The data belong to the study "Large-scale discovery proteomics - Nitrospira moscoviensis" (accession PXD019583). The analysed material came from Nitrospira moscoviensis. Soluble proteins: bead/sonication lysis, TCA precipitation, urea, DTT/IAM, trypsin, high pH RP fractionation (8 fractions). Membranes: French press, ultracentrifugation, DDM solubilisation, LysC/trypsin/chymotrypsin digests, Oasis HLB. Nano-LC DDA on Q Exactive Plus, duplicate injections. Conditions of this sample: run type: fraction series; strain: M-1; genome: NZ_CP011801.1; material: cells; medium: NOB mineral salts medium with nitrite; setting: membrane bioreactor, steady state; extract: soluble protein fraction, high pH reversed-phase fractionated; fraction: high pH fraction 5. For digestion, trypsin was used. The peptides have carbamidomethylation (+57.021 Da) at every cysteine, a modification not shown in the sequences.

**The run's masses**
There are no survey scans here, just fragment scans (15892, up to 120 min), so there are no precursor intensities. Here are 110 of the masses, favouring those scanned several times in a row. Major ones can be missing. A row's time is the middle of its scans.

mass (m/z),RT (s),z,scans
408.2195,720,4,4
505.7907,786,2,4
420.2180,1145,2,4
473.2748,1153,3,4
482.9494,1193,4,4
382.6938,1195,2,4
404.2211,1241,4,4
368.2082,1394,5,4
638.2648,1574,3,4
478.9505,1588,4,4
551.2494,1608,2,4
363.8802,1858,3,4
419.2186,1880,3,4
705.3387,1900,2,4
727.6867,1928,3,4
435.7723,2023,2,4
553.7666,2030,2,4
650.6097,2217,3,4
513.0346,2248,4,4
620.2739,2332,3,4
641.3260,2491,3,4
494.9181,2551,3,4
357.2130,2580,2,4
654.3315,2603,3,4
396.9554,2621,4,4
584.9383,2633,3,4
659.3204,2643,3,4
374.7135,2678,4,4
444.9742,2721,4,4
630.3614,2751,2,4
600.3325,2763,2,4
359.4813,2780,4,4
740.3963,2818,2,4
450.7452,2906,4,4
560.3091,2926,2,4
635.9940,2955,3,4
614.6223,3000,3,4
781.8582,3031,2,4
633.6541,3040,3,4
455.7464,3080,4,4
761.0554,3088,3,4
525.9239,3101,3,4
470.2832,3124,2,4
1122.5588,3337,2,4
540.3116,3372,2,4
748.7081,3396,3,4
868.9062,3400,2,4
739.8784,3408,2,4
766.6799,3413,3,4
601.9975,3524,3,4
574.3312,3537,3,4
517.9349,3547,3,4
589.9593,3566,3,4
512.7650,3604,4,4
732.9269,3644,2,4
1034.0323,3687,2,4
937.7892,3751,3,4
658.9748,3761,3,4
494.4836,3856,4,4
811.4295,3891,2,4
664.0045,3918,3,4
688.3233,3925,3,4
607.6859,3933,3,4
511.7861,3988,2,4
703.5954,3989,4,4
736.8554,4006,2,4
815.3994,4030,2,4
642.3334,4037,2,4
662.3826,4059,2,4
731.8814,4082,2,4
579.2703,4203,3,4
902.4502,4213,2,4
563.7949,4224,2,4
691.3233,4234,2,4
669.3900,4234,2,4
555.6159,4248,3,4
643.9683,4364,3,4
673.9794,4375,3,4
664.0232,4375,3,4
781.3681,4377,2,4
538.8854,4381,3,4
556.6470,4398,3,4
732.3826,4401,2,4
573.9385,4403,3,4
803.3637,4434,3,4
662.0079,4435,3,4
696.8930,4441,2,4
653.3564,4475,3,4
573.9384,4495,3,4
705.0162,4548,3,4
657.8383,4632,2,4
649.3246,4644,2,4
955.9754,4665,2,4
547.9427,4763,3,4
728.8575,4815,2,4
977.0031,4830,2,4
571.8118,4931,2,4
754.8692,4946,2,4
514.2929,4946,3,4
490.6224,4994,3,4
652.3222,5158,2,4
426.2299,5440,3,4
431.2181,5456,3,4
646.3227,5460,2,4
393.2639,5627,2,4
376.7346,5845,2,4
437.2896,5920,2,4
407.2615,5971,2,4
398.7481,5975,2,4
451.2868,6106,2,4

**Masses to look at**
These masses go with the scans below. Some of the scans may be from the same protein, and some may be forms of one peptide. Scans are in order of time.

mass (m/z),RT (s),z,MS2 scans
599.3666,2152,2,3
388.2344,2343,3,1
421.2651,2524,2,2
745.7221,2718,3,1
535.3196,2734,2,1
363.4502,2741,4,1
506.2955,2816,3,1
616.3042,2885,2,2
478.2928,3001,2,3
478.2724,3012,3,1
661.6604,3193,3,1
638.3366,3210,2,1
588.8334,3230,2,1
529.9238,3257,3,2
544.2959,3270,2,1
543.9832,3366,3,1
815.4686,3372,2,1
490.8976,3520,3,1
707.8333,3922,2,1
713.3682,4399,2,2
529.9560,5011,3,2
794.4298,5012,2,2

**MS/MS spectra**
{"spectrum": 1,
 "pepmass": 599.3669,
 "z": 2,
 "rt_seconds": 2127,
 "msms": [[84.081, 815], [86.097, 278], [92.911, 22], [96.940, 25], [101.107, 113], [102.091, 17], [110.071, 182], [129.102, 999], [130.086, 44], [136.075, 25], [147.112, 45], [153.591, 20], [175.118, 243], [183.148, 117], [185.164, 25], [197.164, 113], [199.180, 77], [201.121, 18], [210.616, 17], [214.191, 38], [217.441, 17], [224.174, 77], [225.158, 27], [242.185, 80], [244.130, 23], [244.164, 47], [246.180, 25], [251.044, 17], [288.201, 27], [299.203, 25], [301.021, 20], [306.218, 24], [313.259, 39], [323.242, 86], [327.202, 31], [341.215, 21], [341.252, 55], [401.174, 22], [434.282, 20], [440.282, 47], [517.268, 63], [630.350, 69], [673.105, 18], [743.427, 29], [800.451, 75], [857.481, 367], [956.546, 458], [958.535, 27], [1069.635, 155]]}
Likeliest peptide: KLVGGLIVQDR (confident, 99%)
Peak identities:
- 84.081: immonium K-NH3
- 86.097: immonium L/I
- 101.107: a1
- 175.118: y1
- 214.191: a2
- 224.174: b2-H2O
- 225.158: b2-NH3
- 242.185: b2
- 313.259: a3
- 323.242: b3-H2O
- 327.202: int. LVGG
- 341.215: int. IVQ
- 341.252: b3
- 401.174: y3-NH3
- 517.268: y4
- 630.350: y5
- 743.427: y6
- 800.451: y7
- 857.481: y8
- 956.546: y9
- 1069.635: y10

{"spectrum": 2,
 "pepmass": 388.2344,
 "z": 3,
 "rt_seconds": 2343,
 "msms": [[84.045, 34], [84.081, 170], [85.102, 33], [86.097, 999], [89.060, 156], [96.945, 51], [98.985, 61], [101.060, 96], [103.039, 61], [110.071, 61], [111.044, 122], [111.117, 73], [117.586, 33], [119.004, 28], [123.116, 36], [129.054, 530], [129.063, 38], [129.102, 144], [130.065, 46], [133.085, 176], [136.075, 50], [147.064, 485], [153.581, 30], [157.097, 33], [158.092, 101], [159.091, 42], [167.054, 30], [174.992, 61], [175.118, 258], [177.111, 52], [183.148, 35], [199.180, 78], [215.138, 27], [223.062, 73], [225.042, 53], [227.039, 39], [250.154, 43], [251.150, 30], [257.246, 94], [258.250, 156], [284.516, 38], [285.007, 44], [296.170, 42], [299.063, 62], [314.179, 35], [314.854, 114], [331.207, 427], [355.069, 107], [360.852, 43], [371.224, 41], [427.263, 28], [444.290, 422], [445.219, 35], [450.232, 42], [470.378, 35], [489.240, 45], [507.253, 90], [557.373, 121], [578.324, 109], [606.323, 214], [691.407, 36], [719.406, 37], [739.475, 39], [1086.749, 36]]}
Likeliest peptide: KGYTGVILGVR (confident, 99%)
Peak identities:
- 84.081: immonium K-NH3
- 86.097: immonium L/I
- 129.102: int. GV-CO
- 136.075: immonium Y
- 157.097: int. GV
- 158.092: y1-NH3
- 175.118: y1
- 314.179: y3-NH3
- 331.207: y3
- 371.224: int. TGVI
- 427.263: y4-NH3
- 444.290: y4
- 450.232: b4
- 489.240: b5-H2O
- 507.253: b5
- 557.373: y5
- 578.324: a6
- 606.323: b6
- 691.407: a7
- 719.406: b7

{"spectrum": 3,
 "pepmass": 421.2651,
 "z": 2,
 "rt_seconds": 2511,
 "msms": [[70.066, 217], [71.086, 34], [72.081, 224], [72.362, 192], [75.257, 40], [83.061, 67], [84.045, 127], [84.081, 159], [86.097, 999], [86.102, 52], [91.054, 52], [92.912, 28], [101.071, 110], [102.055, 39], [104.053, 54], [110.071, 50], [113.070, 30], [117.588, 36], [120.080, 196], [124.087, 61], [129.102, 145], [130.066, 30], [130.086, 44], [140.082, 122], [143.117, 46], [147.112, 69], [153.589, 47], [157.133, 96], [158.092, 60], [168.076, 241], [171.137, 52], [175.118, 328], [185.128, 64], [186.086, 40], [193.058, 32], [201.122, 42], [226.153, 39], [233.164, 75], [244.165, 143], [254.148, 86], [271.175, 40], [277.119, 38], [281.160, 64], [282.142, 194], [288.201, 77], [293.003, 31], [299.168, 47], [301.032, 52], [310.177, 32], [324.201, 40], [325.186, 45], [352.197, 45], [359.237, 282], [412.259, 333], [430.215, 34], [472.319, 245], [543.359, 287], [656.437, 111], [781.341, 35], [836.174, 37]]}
Likeliest peptide: QGLALALR (confident, 99%)
Peak identities:
- 84.045: immonium Q-NH3
- 86.097: immonium L/I
- 101.071: a1
- 157.133: int. LA-CO
- 158.092: a2
- 168.076: b2-H2O
- 175.118: y1
- 185.128: int. LA
- 186.086: b2
- 271.175: a3
- 281.160: b3-H2O
- 282.142: b3-NH3
- 288.201: y2
- 299.168: b3
- 352.197: b4-H2O
- 359.237: y3
- 412.259: prec-H2O++
- 472.319: y4
- 543.359: y5
- 656.437: y6

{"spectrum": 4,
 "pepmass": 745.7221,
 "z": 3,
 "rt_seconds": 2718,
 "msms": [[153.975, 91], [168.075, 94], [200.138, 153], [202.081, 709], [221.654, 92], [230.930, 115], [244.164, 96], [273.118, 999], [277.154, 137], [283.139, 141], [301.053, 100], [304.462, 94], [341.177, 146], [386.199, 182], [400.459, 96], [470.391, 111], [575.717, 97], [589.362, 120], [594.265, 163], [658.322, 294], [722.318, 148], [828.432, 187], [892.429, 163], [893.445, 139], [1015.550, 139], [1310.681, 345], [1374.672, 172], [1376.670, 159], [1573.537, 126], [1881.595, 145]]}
Likeliest peptide: SNAIIYAKPGQTVGIGAGQM[+15.9949]SR (fairly confident, 90%)
Peak identities:
- 200.138: int. AK
- 202.081: b2
- 273.118: b3
- 277.154: int. IY
- 283.139: int. PGQ
- 386.199: b4
- 594.265: y5
- 658.322: y7-CH4SO
- 722.318: y7
- 828.432: y9-CH4SO
- 892.429: y9
- 1015.550: b10
- 1310.681: y14-CH4SO
- 1374.672: y14

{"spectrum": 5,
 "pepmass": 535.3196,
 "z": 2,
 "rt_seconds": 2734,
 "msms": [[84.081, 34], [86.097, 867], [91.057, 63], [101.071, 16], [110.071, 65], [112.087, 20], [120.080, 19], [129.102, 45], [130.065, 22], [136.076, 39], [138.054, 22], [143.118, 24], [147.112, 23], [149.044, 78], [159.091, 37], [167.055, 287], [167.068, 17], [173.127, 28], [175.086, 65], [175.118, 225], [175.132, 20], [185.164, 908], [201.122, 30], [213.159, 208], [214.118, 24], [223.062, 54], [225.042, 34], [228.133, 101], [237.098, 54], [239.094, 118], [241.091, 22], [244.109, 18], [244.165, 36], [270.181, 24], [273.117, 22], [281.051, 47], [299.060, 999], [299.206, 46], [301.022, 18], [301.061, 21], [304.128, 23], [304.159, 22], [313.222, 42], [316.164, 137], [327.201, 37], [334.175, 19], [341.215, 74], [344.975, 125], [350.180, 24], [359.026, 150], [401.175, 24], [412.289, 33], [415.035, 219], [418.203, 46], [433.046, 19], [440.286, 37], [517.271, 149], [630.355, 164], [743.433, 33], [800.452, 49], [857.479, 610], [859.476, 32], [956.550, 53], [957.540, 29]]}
Compared with scan 1, this peptide measures about 128.09 Da lighter. Recurring here: that scan's y1, y4, y5, y6, y7, y8 and y9. Moved by the same mass: that scan's b3 to 213.159 (b2 here).
Likeliest peptide: LVGGLIVQDR (confident, 99%)
Peak identities:
- 86.097: immonium L/I
- 101.071: immonium Q
- 112.087: immonium R-NH3
- 175.118: y1
- 185.164: a2
- 213.159: b2
- 214.118: int. VGG
- 228.133: int. VQ
- 270.181: b3
- 273.117: y2-NH3
- 299.206: a4
- 327.201: b4
- 341.215: int. IVQ
- 401.175: y3-NH3
- 412.289: a5
- 418.203: y3
- 440.286: b5
- 517.271: y4
- 630.355: y5
- 743.433: y6
- 800.452: y7
- 857.479: y8
- 956.550: y9

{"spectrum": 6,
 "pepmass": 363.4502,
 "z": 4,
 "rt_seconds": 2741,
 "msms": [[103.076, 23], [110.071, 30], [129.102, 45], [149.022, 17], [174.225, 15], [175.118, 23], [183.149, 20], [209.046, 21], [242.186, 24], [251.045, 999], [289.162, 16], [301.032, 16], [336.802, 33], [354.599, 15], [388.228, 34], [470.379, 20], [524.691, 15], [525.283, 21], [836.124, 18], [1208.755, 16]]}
Likeliest peptide: LKIPLDDMHVNR (fairly confident, 90%)
Peak identities:
- 110.071: immonium H
- 175.118: y1
- 242.186: b2
- 289.162: y2
- 388.228: y3
- 525.283: y4

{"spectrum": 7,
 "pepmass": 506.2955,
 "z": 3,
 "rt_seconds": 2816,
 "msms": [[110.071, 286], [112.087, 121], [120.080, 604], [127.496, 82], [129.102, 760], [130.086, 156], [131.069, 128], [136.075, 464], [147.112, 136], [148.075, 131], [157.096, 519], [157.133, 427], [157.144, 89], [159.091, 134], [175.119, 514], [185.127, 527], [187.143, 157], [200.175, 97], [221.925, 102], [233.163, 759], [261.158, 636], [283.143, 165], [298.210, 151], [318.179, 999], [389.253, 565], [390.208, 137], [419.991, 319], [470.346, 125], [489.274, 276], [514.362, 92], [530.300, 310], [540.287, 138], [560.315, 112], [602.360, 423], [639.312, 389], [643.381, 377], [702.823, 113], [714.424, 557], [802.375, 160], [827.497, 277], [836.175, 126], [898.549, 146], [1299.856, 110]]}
Likeliest peptide: FLTAPILALTGTNGK (fairly confident, 90%)
Peak identities:
- 120.080: immonium F
- 129.102: y1-H2O
- 130.086: y1-NH3
- 147.112: y1
- 233.163: a2
- 261.158: b2
- 298.210: int. ILA
- 318.179: y3
- 530.300: b5
- 643.381: b6
- 827.497: b8

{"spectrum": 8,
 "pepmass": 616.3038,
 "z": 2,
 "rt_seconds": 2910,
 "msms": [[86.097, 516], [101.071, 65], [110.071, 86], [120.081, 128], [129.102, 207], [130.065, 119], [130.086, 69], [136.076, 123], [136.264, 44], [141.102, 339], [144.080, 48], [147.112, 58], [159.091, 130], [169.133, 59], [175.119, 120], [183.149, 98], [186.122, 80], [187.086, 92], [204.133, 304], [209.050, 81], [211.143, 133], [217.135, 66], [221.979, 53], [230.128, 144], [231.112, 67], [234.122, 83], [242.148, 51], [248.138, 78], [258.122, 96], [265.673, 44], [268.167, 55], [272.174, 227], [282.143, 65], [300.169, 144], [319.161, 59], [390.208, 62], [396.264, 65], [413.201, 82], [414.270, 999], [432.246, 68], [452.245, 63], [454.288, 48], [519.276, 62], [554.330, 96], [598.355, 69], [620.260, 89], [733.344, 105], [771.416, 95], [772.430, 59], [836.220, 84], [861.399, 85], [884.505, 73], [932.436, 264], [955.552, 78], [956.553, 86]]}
Likeliest peptide: LWAQLDDNTR (confident, 99%)
Peak identities:
- 86.097: immonium L/I
- 101.071: immonium Q
- 159.091: immonium W
- 175.119: y1
- 272.174: a2
- 300.169: b2
- 390.208: y3
- 620.260: y5
- 733.344: y6
- 861.399: y7
- 932.436: y8

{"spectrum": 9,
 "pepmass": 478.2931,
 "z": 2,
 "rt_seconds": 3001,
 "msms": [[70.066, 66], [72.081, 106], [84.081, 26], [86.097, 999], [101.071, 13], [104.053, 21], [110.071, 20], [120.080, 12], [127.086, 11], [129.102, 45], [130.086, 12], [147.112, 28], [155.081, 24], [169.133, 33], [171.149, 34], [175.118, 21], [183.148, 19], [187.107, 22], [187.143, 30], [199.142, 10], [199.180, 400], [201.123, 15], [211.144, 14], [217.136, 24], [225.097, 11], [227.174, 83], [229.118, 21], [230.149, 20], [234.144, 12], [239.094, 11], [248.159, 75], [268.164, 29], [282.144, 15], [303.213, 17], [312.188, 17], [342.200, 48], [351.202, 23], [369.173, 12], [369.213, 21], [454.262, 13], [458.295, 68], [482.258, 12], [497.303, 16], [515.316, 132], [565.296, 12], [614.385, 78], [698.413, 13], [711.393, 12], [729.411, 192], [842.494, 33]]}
Likeliest peptide: LLDVGPLTK (confident, 99%)
Peak identities:
- 70.066: immonium P
- 72.081: immonium V
- 84.081: immonium K-NH3
- 86.097: immonium L/I
- 127.086: int. GP-CO
- 129.102: y1-H2O
- 130.086: y1-NH3
- 147.112: y1
- 155.081: int. GP
- 183.148: int. PL-CO
- 199.180: a2
- 201.123: int. LD-CO
- 211.144: int. PL
- 227.174: b2
- 229.118: int. LD
- 230.149: y2-H2O
- 248.159: y2
- 268.164: int. GPL
- 312.188: int. PLT
- 342.200: b3
- 369.173: int. DVGP
- 369.213: int. GPLT
- 458.295: y4
- 497.303: y5-H2O
- 515.316: y5
- 614.385: y6
- 711.393: y7-H2O
- 729.411: y7
- 842.494: y8

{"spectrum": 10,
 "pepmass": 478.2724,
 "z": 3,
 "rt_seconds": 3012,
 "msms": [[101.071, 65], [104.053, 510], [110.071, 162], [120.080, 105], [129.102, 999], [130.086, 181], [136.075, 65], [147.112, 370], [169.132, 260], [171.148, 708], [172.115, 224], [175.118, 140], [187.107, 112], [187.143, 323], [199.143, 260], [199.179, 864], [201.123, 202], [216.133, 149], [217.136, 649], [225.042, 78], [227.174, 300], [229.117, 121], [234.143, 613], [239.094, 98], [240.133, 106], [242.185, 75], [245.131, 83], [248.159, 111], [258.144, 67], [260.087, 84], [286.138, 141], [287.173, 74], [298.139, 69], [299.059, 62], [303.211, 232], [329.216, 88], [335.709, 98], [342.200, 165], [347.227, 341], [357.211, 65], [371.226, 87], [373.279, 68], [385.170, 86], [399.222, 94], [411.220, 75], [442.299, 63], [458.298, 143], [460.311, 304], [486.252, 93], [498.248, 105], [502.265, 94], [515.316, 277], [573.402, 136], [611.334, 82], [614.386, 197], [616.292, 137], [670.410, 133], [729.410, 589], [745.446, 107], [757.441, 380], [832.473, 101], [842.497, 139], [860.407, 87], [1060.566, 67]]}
Likeliest peptide: MIKEVSGDILLSK (confident, 99%)
Peak identities:
- 104.053: immonium M
- 129.102: y1-H2O
- 130.086: y1-NH3
- 147.112: y1
- 216.133: y2-H2O
- 217.136: a2
- 234.143: y2
- 245.131: b2
- 260.087: int. SGD
- 286.138: int. GDI
- 329.216: y3-H2O
- 335.709: y6-H2O++
- 347.227: y3
- 357.211: int. KEV
- 371.226: int. IKE
- 399.222: int. GDIL
- 442.299: y4-H2O
- 460.311: y4
- 502.265: b4
- 573.402: y5
- 670.410: y6-H2O
- 745.446: y7
- 832.473: y8
- 860.407: b8
Likely interfering peptide: LLDVGPLTK (2+, m/z 478.29): b2 227.174, y2 248.159, b3 342.200, y4 458.298, y5 515.316, y6 614.386, y7 729.410, y8 842.497

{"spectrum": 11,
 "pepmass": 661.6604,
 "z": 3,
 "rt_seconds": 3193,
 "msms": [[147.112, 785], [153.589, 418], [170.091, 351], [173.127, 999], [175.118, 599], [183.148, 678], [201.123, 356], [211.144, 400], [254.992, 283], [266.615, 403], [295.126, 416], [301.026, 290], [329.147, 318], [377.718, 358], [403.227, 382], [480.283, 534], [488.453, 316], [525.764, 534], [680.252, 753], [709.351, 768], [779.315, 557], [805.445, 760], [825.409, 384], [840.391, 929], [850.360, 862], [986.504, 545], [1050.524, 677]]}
Likeliest peptide: HNNPCGVALGGTPVEAYVK (fairly confident, 90%)
Peak identities:
- 147.112: y1
- 403.227: y7++
- 480.283: y4
- 680.252: b6
- 779.315: b7
- 805.445: y7
- 850.360: b8

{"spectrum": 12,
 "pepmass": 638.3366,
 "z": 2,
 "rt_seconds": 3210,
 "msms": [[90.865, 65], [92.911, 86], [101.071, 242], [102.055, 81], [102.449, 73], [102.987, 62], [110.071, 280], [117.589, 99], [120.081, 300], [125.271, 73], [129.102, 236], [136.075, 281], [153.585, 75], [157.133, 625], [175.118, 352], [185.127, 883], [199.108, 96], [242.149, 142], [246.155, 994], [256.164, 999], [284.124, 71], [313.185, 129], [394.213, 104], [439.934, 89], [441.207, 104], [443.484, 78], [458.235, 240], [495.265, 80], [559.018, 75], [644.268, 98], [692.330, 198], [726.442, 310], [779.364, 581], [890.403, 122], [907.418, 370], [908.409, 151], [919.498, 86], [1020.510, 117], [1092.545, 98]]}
Likeliest peptide: ALALQSSFPDAR (confident, 99%)
Peak identities:
- 101.071: immonium Q
- 120.081: immonium F
- 157.133: a2
- 175.118: y1
- 185.127: b2
- 242.149: int. LQ
- 246.155: y2
- 256.164: b3
- 284.124: int. PDA
- 313.185: int. ALQ
- 441.207: y4-NH3
- 458.235: y4
- 692.330: y6
- 779.364: y7
- 890.403: y8-NH3
- 907.418: y8
- 1020.510: y9

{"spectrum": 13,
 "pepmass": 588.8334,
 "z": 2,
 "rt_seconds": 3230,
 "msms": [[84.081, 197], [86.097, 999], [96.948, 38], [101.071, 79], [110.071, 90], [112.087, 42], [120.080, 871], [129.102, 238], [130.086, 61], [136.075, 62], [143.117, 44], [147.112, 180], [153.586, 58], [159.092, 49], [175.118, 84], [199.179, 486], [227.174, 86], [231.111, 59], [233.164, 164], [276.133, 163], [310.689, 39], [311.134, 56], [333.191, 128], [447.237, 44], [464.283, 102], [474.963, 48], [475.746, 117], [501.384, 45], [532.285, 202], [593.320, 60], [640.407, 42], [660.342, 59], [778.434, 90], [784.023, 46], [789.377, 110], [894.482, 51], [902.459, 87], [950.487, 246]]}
Likeliest peptide: LLGN[+0.9840]GKEFGLK (confident, 98%)
Peak identities:
- 84.081: immonium K-NH3
- 86.097: immonium L/I
- 120.080: immonium F
- 129.102: y1-H2O
- 130.086: y1-NH3
- 147.112: y1
- 199.179: a2
- 227.174: b2
- 447.237: y8++
- 464.283: y4
- 475.746: y9++
- 532.285: y10++
- 593.320: y5
- 778.434: y7
- 950.487: y9

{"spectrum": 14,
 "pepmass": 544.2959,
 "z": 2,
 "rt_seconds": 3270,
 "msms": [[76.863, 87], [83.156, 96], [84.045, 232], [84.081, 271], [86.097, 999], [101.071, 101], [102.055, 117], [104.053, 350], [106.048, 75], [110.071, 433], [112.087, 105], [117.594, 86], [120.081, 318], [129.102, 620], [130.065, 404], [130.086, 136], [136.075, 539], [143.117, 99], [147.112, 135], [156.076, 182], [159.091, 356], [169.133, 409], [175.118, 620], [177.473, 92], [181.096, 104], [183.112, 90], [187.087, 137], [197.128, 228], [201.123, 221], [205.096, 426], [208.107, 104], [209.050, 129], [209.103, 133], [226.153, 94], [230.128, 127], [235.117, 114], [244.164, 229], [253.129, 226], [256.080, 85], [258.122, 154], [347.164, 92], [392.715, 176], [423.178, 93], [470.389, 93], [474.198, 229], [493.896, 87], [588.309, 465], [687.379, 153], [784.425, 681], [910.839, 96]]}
Likeliest peptide: FGVPVLQGDR (confident, 99%)
Peak identities:
- 84.045: immonium Q-NH3
- 86.097: immonium L/I
- 101.071: immonium Q
- 112.087: immonium R-NH3
- 120.081: immonium F
- 175.118: y1
- 187.087: b2-H2O
- 205.096: b2
- 347.164: y3
- 392.715: y7++
- 588.309: y5
- 687.379: y6
- 784.425: y7

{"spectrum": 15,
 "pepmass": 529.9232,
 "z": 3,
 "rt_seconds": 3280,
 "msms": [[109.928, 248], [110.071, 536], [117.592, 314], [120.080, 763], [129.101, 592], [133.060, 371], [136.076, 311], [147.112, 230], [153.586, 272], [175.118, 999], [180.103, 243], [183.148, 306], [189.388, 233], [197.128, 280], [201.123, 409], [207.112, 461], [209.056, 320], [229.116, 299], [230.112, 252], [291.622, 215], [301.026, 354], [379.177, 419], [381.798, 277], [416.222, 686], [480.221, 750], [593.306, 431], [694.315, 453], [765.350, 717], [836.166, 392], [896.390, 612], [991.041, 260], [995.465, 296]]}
Likeliest peptide: AADEHGLAMVLTGM[+15.9949]R (confident, 99%)
Peak identities:
- 110.071: immonium H
- 175.118: y1
- 230.112: a3
- 379.177: y3
- 416.222: y4-CH4SO
- 480.221: y4
- 593.306: y5
- 694.315: b7
- 765.350: b8
- 896.390: b9
- 995.465: b10

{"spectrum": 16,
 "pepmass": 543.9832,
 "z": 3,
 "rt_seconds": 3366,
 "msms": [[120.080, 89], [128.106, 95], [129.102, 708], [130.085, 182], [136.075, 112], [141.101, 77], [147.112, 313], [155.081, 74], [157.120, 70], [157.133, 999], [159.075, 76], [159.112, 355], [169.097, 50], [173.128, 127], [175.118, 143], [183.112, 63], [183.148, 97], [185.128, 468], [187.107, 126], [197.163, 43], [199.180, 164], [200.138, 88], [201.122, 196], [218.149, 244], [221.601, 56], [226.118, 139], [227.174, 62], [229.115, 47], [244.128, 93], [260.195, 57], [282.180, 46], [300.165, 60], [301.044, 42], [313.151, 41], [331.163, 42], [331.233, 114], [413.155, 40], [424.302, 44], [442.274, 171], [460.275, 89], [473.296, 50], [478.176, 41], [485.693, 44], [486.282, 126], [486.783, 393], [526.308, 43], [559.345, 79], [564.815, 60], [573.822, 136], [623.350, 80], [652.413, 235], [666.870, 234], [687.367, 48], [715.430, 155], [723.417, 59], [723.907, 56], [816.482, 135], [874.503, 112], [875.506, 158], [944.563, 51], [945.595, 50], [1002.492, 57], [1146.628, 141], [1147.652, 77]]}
Likeliest peptide: ALISVSDKTGVVEIAK (confident, 99%)
Peak identities:
- 129.102: y1-H2O
- 130.085: y1-NH3
- 147.112: y1
- 157.133: a2
- 159.075: int. TG
- 159.112: int. SV-CO
- 169.097: int. SV-H2O
- 185.128: b2
- 187.107: int. SV
- 199.180: int. LI-CO
- 200.138: y2-H2O
- 201.122: y2-NH3
- 218.149: y2
- 227.174: int. LI
- 244.128: int. DK
- 331.233: y3
- 460.275: y4
- 559.345: y5
- 564.815: y11-H2O++
- 573.822: y11++
- 623.350: y12++
- 666.870: y13++
- 715.430: y7
- 723.417: y14++
- 816.482: y8
- 944.563: y9
- 1146.628: y11

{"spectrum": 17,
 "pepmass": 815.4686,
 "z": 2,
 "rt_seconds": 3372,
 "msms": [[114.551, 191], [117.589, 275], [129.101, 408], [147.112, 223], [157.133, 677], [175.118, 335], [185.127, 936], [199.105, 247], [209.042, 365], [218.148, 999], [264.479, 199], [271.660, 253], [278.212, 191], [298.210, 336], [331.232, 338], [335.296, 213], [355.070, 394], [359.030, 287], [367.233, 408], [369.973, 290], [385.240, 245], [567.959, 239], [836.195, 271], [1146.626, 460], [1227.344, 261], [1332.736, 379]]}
Same neutral mass as scan 16, in a different charge state and at about the same time. The peaks in common include that scan's b2, y1, y2, y3 and y11.
Likeliest peptide: ALISVSDKTGVVEIAK (fairly confident, 90%)
Peak identities:
- 129.101: y1-H2O
- 147.112: y1
- 157.133: a2
- 185.127: b2
- 218.148: y2
- 298.210: b3
- 331.232: y3
- 367.233: b4-H2O
- 385.240: b4
- 1146.626: y11
- 1332.736: y13

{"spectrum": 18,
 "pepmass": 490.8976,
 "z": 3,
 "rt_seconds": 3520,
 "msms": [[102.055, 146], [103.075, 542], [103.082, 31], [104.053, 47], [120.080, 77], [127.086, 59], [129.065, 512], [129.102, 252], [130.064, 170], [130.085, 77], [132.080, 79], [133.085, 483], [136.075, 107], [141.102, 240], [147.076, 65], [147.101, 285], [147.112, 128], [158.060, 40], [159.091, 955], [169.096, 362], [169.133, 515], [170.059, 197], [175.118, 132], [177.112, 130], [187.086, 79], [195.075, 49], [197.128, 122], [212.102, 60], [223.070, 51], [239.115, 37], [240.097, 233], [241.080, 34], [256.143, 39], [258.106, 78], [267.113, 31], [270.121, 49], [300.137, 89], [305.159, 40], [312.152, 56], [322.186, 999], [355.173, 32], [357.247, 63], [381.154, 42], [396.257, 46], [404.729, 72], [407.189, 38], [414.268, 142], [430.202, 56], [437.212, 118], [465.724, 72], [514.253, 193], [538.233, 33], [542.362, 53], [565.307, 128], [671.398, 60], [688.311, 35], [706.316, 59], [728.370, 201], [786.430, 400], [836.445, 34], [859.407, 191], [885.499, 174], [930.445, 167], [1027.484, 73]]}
Likeliest peptide: EQWPAMYKDFR (confident, 99%)
Peak identities:
- 102.055: a1
- 104.053: immonium M
- 120.080: immonium F
- 136.075: immonium Y
- 159.091: immonium W
- 175.118: y1
- 240.097: b2-H2O
- 241.080: b2-NH3
- 258.106: b2
- 300.137: int. PAM
- 305.159: y2-NH3
- 322.186: y2
- 355.173: int. WPA
- 407.189: int. YKD
- 437.212: y3
- 465.724: y7++
- 514.253: y8++
- 538.233: int. MYKD
- 565.307: y4
- 706.316: int. PAMYKD
- 728.370: y5
- 859.407: y6
- 930.445: y7

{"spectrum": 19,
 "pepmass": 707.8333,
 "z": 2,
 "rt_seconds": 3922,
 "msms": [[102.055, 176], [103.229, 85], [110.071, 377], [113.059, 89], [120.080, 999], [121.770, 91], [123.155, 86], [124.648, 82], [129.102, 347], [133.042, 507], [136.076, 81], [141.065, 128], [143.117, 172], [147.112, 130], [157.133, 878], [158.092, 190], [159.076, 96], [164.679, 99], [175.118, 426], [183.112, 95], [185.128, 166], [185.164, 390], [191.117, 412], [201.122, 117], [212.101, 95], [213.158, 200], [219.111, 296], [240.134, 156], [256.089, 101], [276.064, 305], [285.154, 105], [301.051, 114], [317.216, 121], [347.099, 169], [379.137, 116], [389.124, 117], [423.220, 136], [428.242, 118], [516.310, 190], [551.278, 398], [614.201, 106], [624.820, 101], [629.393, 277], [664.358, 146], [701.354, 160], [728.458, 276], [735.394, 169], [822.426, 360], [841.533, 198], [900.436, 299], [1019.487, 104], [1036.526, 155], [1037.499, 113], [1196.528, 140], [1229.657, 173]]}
Likeliest peptide: FACDVSAIGAFEK (confident, 99%)
Peak identities:
- 102.055: immonium E
- 120.080: immonium F
- 129.102: y1-H2O
- 133.042: immonium C(cam)
- 147.112: y1
- 191.117: a2
- 219.111: b2
- 347.099: int. ACD
- 379.137: b3
- 423.220: y3
- 551.278: y5
- 664.358: y6
- 735.394: y7
- 822.426: y8
- 1019.487: y10-NH3
- 1036.526: y10
- 1196.528: y11

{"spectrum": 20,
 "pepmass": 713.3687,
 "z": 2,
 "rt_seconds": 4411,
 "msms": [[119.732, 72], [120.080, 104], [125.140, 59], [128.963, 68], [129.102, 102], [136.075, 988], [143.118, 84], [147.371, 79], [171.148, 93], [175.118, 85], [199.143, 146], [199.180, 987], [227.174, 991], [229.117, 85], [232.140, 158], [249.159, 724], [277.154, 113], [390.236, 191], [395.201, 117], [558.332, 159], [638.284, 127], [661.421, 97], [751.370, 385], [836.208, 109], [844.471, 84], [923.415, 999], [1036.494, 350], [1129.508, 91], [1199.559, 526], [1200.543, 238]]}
Likeliest peptide: ILYIGDLNEYGR (confident, 99%)
Peak identities:
- 136.075: immonium Y
- 175.118: y1
- 199.180: a2
- 227.174: b2
- 229.117: int. DL
- 232.140: y2
- 249.159: int. LY-CO
- 277.154: int. LY
- 390.236: b3
- 395.201: y3
- 638.284: y5
- 751.370: y6
- 923.415: y8
- 1036.494: y9
- 1199.559: y10

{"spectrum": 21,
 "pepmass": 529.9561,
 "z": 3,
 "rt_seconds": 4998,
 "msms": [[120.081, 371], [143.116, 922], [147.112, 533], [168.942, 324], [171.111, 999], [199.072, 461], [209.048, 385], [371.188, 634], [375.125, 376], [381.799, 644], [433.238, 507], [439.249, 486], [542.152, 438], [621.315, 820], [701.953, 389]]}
Likeliest peptide: GLEALGAEILSTGGTAK (fairly confident, 90%)
Peak identities:
- 143.116: a2
- 147.112: y1
- 171.111: b2
- 371.188: b4
- 433.238: y5
- 621.315: y7

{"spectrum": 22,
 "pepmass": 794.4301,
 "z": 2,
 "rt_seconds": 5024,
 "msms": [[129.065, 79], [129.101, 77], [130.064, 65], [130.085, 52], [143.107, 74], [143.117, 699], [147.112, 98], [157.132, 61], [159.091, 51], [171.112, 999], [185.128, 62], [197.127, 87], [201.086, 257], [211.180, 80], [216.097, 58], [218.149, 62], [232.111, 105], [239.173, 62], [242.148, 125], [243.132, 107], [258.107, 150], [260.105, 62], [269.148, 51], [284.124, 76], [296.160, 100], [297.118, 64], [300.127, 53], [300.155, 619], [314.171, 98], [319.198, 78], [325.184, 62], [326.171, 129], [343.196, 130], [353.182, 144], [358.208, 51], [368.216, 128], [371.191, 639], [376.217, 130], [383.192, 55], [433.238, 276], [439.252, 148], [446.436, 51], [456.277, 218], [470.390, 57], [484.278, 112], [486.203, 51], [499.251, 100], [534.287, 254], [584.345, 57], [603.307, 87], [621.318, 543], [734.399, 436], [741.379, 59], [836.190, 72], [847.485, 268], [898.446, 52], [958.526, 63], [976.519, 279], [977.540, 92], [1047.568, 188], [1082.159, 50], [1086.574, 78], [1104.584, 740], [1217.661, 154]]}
Same neutral mass as scan 21, at another charge and at about the same time. Shared peaks include scan 21's b2, b4, y1, y5 and y7.
Likeliest peptide: GLEALGAEILSTGGTAK (confident, 99%)
Peak identities:
- 129.065: int. GA
- 129.101: y1-H2O
- 130.085: y1-NH3
- 143.117: a2
- 147.112: y1
- 157.132: int. AL-CO
- 171.112: b2
- 185.128: int. AL
- 201.086: int. EA
- 216.097: int. TGG
- 218.149: y2
- 242.148: int. ALG
- 243.132: int. LE
- 258.107: int. GAE
- 296.160: int. LEA-H2O
- 300.155: b3
- 314.171: int. LEA
- 319.198: y3
- 343.196: a4
- 353.182: b4-H2O
- 358.208: y4-H2O
- 371.191: b4
- 376.217: y4
- 433.238: y5
- 456.277: a5
- 484.278: b5
- 534.287: y6
- 603.307: y7-H2O
- 621.318: y7
- 734.399: y8
- 741.379: b8
- 847.485: y9
- 958.526: y10-H2O
- 976.519: y10
- 1047.568: y11
- 1086.574: y12-H2O
- 1104.584: y12
- 1217.661: y13

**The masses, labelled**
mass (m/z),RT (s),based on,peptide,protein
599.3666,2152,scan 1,KLVGGLIVQDR,purH
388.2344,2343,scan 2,KGYTGVILGVR,cysD
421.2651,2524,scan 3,QGLALALR,Appr-1-p processing enzyme family protein (A0A0K2G7B8)
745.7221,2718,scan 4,SNAIIYAKPGQTVGIGAGQM[+15.9949]SR,purH
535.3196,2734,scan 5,LVGGLIVQDR,purH
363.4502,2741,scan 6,LKIPLDDMHVNR,Spore protein YkvP/CgeB glycosyl transferase-like domain-containing protein (A0A0K2GG22)
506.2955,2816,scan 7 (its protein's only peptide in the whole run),FLTAPILALTGTNGK,murD (rests on one peptide)
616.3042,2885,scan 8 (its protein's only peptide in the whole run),LWAQLDDNTR,Endonuclease GajA/Old nuclease/RecF-like AAA domain-containing protein (A0A0K2GBI2) (rests on one peptide)
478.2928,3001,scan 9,LLDVGPLTK,purH
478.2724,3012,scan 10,MIKEVSGDILLSK,Appr-1-p processing enzyme family protein (A0A0K2G7B8)
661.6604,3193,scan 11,HNNPCGVALGGTPVEAYVK,purH
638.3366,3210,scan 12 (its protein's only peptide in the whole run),ALALQSSFPDAR,Uncharacterized protein (A0A0K2G8E1) (rests on one peptide)
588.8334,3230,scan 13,LLGN[+0.9840]GKEFGLK,rffH
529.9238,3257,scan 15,AADEHGLAMVLTGM[+15.9949]R,purH
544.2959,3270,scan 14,FGVPVLQGDR,rffH
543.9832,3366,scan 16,ALISVSDKTGVVEIAK,purH
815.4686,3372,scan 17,ALISVSDKTGVVEIAK,purH
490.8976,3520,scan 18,EQWPAMYKDFR,Appr-1-p processing enzyme family protein (A0A0K2G7B8)
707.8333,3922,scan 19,FACDVSAIGAFEK,Spore protein YkvP/CgeB glycosyl transferase-like domain-containing protein (A0A0K2GG22)
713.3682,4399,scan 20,ILYIGDLNEYGR,Spore protein YkvP/CgeB glycosyl transferase-like domain-containing protein (A0A0K2GG22)
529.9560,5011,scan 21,GLEALGAEILSTGGTAK,purH
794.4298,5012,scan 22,GLEALGAEILSTGGTAK,purH

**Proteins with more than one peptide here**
- Scans 1, 4, 5, 9, 11, 15, 16, 17, 21 and 22: 8 peptides of Bifunctional purine biosynthesis protein PurH (purH, A0A0K2GBZ2). These scans cover residues 7-39, 278-296, 353-361, 371-381, 420-441 and 499-513 of its 517 residues.
- Scans 3, 10 and 18: 3 peptides of Appr-1-p processing enzyme family protein (NITMOv2_0033, A0A0K2G7B8). These scans cover residues 1-13 and 29-47 of its 161 residues.
- Scans 6, 19 and 20: 3 peptides of Spore protein YkvP/CgeB glycosyl transferase-like domain-containing protein (NITMOv2_3504, A0A0K2GG22). These scans cover residues 4-15, 57-68 and 179-191 of its 350 residues.
- Scans 13 and 14: 2 peptides of glucose-1-phosphate thymidylyltransferase (rffH, A0A0K2GG89). These scans cover residues 64-74 and 143-152 of its 243 residues.